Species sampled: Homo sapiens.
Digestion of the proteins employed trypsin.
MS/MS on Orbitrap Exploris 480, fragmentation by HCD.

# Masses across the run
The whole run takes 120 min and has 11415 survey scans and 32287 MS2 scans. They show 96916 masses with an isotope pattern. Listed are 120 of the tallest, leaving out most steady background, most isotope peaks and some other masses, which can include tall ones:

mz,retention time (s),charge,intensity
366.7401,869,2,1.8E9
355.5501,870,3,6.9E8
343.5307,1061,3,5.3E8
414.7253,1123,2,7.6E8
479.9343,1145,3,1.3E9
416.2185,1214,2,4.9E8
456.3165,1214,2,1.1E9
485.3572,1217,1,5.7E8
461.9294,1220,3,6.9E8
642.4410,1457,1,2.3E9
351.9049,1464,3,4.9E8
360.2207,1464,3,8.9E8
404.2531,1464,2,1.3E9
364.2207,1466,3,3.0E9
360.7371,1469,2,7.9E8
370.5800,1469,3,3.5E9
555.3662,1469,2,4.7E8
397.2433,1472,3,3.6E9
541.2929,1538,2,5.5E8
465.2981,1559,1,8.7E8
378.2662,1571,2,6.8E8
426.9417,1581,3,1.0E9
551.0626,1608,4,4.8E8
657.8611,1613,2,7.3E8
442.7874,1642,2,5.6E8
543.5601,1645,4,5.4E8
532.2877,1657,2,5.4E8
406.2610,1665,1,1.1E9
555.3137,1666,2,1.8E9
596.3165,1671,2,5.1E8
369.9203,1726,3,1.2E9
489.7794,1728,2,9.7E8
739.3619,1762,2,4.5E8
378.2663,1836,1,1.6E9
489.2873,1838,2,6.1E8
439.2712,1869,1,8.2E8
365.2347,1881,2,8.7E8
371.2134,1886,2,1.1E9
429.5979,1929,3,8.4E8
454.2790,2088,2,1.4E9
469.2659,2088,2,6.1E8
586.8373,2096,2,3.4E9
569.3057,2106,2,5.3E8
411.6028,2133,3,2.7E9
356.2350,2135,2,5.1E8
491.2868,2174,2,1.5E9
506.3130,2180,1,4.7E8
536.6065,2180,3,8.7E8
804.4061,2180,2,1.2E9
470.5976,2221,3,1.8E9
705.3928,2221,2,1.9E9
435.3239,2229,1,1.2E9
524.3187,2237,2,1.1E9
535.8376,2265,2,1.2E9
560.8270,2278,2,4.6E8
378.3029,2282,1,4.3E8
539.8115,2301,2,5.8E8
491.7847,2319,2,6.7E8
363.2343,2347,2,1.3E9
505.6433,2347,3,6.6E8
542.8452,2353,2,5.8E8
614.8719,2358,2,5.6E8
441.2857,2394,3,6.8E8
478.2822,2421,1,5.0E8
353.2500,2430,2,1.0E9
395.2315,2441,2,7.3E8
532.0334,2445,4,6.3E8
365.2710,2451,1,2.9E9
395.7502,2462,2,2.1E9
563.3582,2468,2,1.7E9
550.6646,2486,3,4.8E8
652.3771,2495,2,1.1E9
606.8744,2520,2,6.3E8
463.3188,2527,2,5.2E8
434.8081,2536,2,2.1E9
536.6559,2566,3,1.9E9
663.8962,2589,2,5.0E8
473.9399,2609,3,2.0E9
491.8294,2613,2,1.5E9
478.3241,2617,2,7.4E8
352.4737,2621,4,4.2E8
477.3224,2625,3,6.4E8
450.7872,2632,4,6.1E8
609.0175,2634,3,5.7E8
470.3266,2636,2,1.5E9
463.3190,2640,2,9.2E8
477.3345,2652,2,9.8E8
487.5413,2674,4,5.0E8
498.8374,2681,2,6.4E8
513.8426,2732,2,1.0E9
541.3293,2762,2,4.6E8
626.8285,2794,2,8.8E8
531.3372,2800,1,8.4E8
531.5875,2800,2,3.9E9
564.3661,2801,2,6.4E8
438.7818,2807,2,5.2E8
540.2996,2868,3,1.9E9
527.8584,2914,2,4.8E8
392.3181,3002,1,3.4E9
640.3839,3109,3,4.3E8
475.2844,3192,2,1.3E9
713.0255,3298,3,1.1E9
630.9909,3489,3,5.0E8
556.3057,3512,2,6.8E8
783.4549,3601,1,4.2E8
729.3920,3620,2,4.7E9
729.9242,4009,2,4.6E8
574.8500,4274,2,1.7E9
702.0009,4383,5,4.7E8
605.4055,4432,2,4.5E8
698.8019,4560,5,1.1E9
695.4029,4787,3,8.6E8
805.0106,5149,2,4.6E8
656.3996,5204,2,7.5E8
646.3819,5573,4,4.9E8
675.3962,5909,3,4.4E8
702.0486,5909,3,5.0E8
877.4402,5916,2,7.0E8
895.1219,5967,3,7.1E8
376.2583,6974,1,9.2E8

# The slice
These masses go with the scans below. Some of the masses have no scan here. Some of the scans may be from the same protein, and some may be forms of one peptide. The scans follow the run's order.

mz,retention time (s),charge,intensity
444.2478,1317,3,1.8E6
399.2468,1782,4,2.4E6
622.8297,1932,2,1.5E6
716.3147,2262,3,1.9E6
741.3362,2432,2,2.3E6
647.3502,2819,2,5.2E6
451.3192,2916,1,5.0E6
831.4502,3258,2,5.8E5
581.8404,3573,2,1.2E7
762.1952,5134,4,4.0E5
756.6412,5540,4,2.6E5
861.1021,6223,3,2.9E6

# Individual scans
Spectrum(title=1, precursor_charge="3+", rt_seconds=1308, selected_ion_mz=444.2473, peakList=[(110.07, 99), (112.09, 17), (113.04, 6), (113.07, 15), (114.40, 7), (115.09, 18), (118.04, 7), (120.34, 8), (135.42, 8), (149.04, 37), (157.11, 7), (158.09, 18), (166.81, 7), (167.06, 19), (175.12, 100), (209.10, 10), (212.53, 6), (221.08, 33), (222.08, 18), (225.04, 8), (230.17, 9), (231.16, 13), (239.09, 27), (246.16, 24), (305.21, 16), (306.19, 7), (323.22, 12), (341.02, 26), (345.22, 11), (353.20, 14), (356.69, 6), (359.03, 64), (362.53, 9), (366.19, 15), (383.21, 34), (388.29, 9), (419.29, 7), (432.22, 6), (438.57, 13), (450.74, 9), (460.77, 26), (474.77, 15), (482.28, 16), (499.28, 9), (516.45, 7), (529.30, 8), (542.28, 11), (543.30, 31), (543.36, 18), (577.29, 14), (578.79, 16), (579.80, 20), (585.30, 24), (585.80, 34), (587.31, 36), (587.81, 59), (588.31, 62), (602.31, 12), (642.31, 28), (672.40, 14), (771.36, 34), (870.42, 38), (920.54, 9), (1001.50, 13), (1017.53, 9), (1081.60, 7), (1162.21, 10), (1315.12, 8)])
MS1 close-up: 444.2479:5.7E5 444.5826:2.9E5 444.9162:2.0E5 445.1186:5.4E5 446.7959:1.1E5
Marked peaks: y1 175.12; y2 246.16; y3 383.21; y4 482.28; y5 642.31; y6 771.36; y7 870.42; b1++ 231.16; b3++ 345.22; b5++ 474.77; b6++ 543.30; y1-H2O 157.11; y1-NH3 158.09; y3-NH3 366.19; b2-NH3 543.36; b3-NH3 672.40; prec-NH3+++ 438.57; Imm-H 110.07; Imm-R-NH3 112.09; whole tag 305.21
Peptide matches:
#1 (+304.21)-RVEC(+57.02)VHAR [almost certain]

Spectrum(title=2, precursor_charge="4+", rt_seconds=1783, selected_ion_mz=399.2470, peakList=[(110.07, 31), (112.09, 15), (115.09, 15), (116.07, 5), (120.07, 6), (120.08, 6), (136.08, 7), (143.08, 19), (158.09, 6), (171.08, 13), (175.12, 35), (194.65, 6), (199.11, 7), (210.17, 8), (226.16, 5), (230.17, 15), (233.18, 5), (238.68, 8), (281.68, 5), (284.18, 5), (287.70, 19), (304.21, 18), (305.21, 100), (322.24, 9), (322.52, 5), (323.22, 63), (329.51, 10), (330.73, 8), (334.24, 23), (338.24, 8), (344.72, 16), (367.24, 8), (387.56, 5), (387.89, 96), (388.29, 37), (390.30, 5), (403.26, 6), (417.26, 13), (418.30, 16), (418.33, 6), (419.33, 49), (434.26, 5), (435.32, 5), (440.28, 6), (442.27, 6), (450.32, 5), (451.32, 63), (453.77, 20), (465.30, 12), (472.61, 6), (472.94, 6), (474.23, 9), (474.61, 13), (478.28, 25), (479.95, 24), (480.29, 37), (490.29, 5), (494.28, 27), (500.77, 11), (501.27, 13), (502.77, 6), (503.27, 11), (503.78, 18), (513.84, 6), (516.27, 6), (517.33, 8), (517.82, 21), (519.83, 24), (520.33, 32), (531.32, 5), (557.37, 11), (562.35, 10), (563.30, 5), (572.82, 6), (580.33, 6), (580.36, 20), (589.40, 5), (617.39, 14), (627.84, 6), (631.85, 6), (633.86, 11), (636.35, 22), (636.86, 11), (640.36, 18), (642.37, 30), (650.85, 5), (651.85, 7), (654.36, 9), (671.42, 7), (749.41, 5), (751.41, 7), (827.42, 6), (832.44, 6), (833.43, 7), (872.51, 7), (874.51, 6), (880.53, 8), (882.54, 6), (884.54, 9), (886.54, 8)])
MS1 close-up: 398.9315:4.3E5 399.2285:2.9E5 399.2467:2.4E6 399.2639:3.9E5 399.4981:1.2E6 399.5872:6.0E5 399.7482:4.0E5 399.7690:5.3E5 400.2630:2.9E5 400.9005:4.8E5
Marked peaks: y1 451.32; y1++ 226.16; y2++ 304.21; y5++ 453.77; b1 418.30; b2++ 287.70; b3++ 344.72; b6++ 494.28; y7-NH3++ 580.33; b2-NH3 557.37; b3-NH3 671.42; a1 390.30; Imm-R-NH3 112.09; whole tag 305.21
Peptide matches:
#1 (+304.21)-LRNPSDRK(+304.21) [highly likely]

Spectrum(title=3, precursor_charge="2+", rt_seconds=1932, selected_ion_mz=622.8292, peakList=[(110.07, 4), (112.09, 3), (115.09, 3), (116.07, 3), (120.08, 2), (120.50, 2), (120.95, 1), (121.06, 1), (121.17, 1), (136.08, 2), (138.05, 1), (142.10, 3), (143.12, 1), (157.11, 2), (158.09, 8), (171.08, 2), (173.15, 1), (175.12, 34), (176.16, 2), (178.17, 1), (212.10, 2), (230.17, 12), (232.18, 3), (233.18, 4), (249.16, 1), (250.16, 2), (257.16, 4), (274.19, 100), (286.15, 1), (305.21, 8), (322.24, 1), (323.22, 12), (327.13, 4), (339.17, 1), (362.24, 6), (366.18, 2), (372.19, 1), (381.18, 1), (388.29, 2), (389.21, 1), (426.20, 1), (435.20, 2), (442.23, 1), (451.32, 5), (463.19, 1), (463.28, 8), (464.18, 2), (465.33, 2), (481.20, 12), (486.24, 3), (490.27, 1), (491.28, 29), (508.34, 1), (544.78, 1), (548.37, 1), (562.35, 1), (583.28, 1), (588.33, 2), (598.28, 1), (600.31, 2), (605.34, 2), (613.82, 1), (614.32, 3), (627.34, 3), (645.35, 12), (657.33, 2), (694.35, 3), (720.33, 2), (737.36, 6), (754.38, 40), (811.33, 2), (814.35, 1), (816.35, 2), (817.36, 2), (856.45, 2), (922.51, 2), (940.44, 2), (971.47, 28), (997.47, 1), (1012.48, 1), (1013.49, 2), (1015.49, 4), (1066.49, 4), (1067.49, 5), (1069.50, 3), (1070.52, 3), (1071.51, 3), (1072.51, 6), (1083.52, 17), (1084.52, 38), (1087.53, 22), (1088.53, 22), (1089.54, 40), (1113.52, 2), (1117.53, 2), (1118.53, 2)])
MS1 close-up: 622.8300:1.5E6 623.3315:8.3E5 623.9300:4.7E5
Marked peaks: y1 175.12; y2 274.19; y3 389.21; y5 600.31; y6 657.33; y7 754.38; b1 362.24; b2 491.28; b3 588.33; b4 645.35; b6 856.45; b7 971.47; y1-H2O 157.11; y1-NH3 158.09; y2-NH3 257.16; y3-NH3 372.19; y5-NH3 583.28; y7-NH3 737.36; b4-H2O 627.34; a2 463.28; prec-H2O++ 613.82; prec-NH3++ 614.32; int PN 212.10; int PND 327.13; int PGPN 366.18; int EPGP 381.18; int PNDV 426.20; int PGPND 481.20; Imm-R-NH3 112.09; whole tag 305.21
Peptide matches:
#1 (+304.21)-GEPGPNDVR [almost certain]

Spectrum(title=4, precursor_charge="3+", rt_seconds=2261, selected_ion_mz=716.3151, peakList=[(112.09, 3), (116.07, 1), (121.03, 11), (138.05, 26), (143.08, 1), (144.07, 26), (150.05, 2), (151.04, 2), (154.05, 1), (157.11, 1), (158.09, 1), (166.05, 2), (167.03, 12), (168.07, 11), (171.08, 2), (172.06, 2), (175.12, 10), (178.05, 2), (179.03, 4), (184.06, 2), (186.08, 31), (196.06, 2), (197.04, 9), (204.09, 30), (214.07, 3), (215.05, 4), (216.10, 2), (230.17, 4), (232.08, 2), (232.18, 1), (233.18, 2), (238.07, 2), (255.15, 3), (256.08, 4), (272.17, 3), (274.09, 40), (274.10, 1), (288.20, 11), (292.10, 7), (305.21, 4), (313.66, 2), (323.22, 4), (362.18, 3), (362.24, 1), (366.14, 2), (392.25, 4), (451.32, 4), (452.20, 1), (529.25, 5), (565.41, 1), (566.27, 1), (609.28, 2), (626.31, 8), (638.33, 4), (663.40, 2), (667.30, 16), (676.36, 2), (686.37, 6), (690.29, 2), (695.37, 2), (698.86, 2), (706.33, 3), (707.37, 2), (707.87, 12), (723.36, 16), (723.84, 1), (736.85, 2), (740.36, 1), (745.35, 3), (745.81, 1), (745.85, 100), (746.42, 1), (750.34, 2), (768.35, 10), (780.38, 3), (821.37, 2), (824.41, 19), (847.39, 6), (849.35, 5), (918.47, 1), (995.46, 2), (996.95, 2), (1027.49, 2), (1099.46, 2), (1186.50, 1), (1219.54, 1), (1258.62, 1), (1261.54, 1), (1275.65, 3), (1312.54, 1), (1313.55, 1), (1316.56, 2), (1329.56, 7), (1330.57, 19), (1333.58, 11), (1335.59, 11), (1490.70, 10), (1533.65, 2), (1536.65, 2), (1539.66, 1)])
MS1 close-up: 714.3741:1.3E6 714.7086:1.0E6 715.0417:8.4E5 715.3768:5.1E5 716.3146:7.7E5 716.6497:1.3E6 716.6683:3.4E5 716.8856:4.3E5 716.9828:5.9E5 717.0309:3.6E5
Marked peaks: y1 175.12; y2 272.17; y4 529.25; y5 626.31; y5++ 313.66; y6 723.36; y6++ 362.18; y7 824.41; y9 1099.46; b1 392.25; b3 667.30; b4 768.35; b8 1219.54; y1-H2O 157.11; y1-NH3 158.09; y2-NH3 255.15; y5-NH3 609.28; y6-NH3 706.33; b4-H2O 750.34; b5-H2O 847.39; a4 740.36; HexNAc fragment 138.05; HexNAc fragment 144.07; HexNAc-2H2O 168.07; HexNAc-H2O 186.08; HexNAc 204.09; NeuAc-H2O 274.09; NeuAc 292.10; HexHexNAc 366.14; Y0++ 745.85; Y0 1490.70; int PPPC(+57.02) 452.20; Imm-R-NH3 112.09; whole tag 305.21
Peptide matches:
#1 (+304.21)-SC(+57.02)DTPPPC(+57.02)PR with O-linked sugar of composition HexNAc1Hex1NeuAc1 (+656.228 Da); the site is not settled [highly likely]

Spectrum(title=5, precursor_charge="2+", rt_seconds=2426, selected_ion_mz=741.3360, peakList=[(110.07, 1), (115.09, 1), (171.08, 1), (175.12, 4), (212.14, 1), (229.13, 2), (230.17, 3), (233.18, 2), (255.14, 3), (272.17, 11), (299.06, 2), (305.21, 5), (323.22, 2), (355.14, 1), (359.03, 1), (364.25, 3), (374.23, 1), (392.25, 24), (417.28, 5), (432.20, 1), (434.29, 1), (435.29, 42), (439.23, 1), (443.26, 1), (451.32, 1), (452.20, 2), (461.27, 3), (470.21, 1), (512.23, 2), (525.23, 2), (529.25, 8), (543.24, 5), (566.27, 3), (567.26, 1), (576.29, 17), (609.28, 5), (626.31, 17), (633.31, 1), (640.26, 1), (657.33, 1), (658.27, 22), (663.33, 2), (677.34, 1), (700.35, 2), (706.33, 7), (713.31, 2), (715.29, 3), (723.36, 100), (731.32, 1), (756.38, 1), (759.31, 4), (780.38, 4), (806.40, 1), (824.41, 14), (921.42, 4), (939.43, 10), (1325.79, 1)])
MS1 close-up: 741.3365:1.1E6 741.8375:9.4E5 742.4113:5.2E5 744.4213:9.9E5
Marked peaks: y1 175.12; y2 272.17; y3 432.20; y4 529.25; y5 626.31; y6 723.36; y7 824.41; y8 939.43; b1 392.25; b2 543.24; b3 658.27; b4 759.31; y2-NH3 255.14; y4-NH3 512.23; y5-NH3 609.28; y6-NH3 706.33; y7-H2O 806.40; y8-H2O 921.42; b2-H2O 525.23; b3-H2O 640.26; a1 364.25; a4 731.32; int PPC(+57.02) 355.14; int PPPC(+57.02) 452.20; whole tag 305.21
Peptide matches:
#1 (+304.21)-SC(+47.98)DTPPPC(+57.02)PR [highly likely]

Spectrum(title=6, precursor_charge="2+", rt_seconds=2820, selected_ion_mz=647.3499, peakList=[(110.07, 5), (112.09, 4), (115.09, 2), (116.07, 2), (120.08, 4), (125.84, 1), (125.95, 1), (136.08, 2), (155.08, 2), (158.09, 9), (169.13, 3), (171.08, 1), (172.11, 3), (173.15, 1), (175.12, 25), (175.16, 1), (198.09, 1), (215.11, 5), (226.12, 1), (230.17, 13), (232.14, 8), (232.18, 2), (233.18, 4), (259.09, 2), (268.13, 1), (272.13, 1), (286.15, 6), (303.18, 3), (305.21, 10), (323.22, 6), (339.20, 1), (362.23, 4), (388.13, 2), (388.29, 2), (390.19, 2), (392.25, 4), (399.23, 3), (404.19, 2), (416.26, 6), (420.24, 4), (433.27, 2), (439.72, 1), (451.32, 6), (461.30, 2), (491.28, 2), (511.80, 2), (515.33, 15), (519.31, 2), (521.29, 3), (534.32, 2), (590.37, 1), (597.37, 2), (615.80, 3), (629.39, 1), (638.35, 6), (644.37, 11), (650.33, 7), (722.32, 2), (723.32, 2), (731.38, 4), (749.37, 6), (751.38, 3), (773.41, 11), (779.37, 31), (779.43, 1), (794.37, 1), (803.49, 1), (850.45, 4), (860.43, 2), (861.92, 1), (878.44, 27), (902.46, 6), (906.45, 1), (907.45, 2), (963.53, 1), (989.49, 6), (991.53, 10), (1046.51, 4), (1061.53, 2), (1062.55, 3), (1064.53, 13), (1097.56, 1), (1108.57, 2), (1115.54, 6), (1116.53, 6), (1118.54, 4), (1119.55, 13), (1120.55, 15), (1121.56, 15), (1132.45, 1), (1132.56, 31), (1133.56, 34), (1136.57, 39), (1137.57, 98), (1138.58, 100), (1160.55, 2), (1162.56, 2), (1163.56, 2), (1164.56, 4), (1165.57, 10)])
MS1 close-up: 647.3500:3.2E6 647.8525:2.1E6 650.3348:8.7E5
Marked peaks: y1 175.12; y2 232.14; y3 303.18; y4 416.26; y5 515.33; y6 644.37; y7 773.41; y8 902.46; b1 392.25; b2 521.29; b3 650.33; b4 779.37; b5 878.44; b6 991.53; b7 1062.55; y1-NH3 158.09; y2-NH3 215.11; y3-NH3 286.15; y4-NH3 399.23; b5-H2O 860.43; a4 751.38; a5 850.45; a6 963.53; prec-H2O++ 638.35; int EEE 388.13; Imm-R-NH3 112.09; whole tag 305.21
Peptide matches:
#1 (+304.21)-SEEEVLAGR [almost certain]

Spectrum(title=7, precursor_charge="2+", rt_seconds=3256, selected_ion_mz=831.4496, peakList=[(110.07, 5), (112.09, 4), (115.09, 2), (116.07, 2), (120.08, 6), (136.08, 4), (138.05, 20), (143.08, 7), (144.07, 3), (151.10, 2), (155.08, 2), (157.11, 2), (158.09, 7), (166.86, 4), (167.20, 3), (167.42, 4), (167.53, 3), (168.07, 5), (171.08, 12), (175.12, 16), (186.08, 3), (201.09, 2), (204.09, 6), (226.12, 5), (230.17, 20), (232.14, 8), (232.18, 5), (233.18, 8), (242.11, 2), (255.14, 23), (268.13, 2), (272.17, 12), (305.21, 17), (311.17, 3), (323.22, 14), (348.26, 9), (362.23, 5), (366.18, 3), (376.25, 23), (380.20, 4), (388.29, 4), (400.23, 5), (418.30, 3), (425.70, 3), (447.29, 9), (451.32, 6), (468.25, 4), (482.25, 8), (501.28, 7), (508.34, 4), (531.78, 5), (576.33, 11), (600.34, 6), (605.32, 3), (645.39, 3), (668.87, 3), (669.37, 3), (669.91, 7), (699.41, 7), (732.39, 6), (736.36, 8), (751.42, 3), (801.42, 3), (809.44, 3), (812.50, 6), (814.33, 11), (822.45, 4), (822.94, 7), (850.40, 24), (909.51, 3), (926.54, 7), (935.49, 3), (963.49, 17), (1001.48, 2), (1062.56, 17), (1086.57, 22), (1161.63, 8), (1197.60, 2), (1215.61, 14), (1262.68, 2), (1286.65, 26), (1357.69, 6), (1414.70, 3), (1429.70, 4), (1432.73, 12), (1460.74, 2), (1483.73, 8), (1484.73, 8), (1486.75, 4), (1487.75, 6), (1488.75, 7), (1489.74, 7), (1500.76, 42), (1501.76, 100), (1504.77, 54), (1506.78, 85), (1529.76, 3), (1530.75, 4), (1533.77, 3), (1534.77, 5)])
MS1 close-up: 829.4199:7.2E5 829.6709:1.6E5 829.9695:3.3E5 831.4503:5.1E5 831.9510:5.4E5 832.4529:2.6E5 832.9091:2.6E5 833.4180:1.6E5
Marked peaks: y1 175.12; y2 272.17; y3 400.23; y4 501.28; y5 600.34; y6 699.41; y7 812.50; y8 926.54; y9 1086.57; y10 1215.61; y11 1286.65; b1 376.25; b2 447.29; b3 576.33; b4 736.36; b5 850.40; b6 963.49; b7 1062.56; b8 1161.63; b9 1262.68; y1-H2O 157.11; y1-NH3 158.09; y2-NH3 255.14; y8-NH3 909.51; y10-H2O 1197.60; a1 348.26; a6 935.49; prec-H2O++ 822.45; prec-NH3++ 822.94; Imm-R-NH3 112.09; whole tag 305.21
Peptide matches:
#1 (+304.21)-AAEC(+57.02)NIVVTQPR [almost certain]

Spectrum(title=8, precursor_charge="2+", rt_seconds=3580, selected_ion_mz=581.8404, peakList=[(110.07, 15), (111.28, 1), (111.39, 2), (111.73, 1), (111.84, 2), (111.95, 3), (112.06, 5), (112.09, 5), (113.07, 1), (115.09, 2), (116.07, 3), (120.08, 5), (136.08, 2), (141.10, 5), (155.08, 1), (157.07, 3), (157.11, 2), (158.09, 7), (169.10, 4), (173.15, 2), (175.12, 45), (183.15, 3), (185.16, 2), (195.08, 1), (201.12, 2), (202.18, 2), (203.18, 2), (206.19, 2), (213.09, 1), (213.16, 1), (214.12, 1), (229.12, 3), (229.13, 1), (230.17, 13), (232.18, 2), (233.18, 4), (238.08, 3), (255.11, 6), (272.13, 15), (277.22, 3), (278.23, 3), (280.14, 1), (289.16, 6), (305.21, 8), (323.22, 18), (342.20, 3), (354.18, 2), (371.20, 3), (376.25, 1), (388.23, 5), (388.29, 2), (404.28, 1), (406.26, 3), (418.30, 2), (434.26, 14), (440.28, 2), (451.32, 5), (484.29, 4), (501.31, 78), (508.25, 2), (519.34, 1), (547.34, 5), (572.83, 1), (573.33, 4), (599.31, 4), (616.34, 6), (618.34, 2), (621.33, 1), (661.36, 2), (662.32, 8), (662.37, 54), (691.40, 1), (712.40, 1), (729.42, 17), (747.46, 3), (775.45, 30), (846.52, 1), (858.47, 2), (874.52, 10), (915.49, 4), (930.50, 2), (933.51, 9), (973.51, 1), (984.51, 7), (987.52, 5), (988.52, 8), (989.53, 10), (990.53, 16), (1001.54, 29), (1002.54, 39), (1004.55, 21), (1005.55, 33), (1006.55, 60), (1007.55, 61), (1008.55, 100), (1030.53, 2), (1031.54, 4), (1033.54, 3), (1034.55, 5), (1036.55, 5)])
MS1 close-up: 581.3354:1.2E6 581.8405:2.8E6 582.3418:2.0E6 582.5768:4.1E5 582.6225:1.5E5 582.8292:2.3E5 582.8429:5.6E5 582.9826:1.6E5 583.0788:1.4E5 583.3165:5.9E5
Marked peaks: y1 175.12; y2 289.16; y3 388.23; y4 501.31; y5 616.34; y6 729.42; b1 434.26; b2 547.34; b3 662.37; b4 775.45; b5 874.52; y1-H2O 157.11; y1-NH3 158.09; y2-NH3 272.13; y3-NH3 371.20; y4-NH3 484.29; y5-NH3 599.31; y6-NH3 712.40; a1 406.26; a2 519.34; a4 747.46; a5 846.52; prec-H2O++ 572.83; prec-NH3++ 573.33; int IDL 342.20; Imm-R-NH3 112.09; whole tag 305.21
Peptide matches:
#1 (+304.21)-EIDLVNR [highly likely]

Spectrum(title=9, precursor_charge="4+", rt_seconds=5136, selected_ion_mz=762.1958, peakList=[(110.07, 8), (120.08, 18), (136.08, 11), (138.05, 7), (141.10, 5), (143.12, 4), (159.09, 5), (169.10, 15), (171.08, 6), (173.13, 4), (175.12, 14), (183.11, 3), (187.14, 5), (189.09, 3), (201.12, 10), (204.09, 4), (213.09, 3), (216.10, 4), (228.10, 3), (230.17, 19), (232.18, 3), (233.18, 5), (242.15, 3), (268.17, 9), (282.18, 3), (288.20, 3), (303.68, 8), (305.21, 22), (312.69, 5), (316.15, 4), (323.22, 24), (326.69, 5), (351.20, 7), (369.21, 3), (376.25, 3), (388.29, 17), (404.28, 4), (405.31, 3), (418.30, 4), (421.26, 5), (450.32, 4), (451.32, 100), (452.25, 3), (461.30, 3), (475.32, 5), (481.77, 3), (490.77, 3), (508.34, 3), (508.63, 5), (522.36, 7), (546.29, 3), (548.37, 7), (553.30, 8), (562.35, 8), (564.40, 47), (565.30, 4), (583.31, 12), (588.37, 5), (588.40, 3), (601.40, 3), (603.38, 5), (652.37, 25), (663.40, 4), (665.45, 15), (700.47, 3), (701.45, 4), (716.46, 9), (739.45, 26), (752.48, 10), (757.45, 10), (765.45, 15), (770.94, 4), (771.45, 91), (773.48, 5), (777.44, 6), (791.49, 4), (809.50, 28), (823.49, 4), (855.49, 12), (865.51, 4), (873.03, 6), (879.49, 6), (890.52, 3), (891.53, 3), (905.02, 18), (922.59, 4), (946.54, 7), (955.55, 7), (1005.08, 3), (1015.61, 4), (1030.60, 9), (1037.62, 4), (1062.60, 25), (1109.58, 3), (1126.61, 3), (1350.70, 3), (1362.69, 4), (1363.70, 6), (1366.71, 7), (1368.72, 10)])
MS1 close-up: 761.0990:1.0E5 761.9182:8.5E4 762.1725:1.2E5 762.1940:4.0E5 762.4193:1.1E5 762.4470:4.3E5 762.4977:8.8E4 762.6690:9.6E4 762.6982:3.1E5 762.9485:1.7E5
Marked peaks: y1 451.32; y2 564.40; y3 665.45; y4 752.48; y5 809.50; y6 922.59; y7 1037.62; y19+++ 865.51; b1 452.25; b2 553.30; b3 652.37; b4 765.45; b5 879.49; b7 1109.58; b8++ 771.45; b10++ 855.49; b11++ 905.02; b12++ 955.55; b13++ 1005.08; b14++ 1062.60; y5-H2O 791.49; b3-CH4SO 588.37; b4-CH4SO 701.45; b12-H2O++ 946.54; int PA-CO 141.10; int PA 169.10; int ST-H2O 171.08; int TV-CO 173.13; int TV-H2O 183.11; int ST 189.09; int TV 201.12; int NT 216.10; int PAV 268.17; int TVD 316.15; int PAVT 369.21; int EK(+304.21) 562.35; int PAVTVD 583.31; int K(+304.21)PA 601.40; int TEK(+304.21) 663.40; int K(+304.21)PAV 700.47; int NTEK(+304.21) 777.44; whole tag 305.21
Peptide matches:
#1 (+304.21)-M(+15.99)TVINTEK(+304.21)PAVTVDIGSTIK(+304.21) [almost certain]

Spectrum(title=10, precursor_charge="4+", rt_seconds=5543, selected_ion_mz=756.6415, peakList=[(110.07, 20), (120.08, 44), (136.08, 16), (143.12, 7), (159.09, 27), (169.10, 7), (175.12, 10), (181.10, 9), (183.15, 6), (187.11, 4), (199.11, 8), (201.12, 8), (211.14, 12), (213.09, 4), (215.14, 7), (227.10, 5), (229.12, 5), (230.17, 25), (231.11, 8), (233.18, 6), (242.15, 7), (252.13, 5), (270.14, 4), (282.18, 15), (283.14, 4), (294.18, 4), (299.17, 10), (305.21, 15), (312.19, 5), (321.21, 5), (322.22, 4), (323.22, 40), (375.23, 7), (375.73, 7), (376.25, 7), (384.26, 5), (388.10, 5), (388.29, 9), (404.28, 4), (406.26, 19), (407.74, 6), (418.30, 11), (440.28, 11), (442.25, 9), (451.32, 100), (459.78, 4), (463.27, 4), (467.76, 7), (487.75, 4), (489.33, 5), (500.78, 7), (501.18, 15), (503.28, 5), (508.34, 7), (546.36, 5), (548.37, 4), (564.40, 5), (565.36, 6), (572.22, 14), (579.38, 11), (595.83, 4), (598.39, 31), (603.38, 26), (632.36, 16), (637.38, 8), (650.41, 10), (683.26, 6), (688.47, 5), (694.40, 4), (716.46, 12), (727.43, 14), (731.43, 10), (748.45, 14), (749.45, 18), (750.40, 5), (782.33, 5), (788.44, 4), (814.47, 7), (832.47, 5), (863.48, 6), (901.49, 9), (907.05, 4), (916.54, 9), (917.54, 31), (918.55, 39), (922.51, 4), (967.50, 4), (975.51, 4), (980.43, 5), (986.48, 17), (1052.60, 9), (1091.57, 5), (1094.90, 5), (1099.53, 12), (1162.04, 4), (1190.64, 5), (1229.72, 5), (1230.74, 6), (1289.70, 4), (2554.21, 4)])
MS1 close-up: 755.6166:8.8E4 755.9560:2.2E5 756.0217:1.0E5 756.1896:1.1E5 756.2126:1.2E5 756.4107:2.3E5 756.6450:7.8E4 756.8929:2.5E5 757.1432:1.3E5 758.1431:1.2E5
Marked peaks: y1 451.32; y2 598.39; y3 727.43; y6 1052.60; b1 406.26; b3 632.36; b4 731.43; b5 832.47; b7 1091.57; b8 1190.64; b9 1289.70; b15++ 986.48; b17++ 1099.53; b5-H2O 814.47; Imm-H 110.07; Imm-F 120.08; whole tag 305.21
Peptide matches:
#1 (+304.21)-TPEVTC(+57.02)VVVDVSHEDPEVQ(+0.98)FK(+304.21) [almost certain]

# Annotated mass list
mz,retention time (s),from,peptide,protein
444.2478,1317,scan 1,(+304.21)-RVEC(+57.02)VHAR,ADAMTSL1
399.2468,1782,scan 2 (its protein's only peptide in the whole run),(+304.21)-LRNPSDRK(+304.21),VAPA (rests on one peptide)
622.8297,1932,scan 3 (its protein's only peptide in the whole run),(+304.21)-GEPGPNDVR,LARP1 (rests on one peptide)
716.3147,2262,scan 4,"(+304.21)-SC(+57.02)DTPPPC(+57.02)PR, carrying O-linked sugar of composition HexNAc1Hex1NeuAc1 (+656.228 Da) at an undetermined site",IGHG3
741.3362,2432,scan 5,(+304.21)-SC(+47.98)DTPPPC(+57.02)PR,IGHG3
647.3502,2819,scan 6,(+304.21)-SEEEVLAGR,ADAMTSL1
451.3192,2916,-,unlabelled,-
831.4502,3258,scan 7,(+304.21)-AAEC(+57.02)NIVVTQPR,DHX9
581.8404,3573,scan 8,(+304.21)-EIDLVNR,CAV1 (or a close relative)
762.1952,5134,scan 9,(+304.21)-M(+15.99)TVINTEK(+304.21)PAVTVDIGSTIK(+304.21),ADAMTSL1
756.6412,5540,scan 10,(+304.21)-TPEVTC(+57.02)VVVDVSHEDPEVQ(+0.98)FK(+304.21),IGHG3
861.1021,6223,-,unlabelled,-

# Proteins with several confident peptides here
- Scans 1, 6 and 9: 3 peptides of ADAMTS-like protein 1 (ADAMTSL1, Q8N6G6). These scans cover residues 976-984, 1278-1297 and 1691-1698 of its 1762 residues.
- Scans 4, 5 and 10: 2 peptides of Immunoglobulin heavy constant gamma 3 (IGHG3, P01860). These scans cover residues 119-128 and 186-206 of its 446 residues.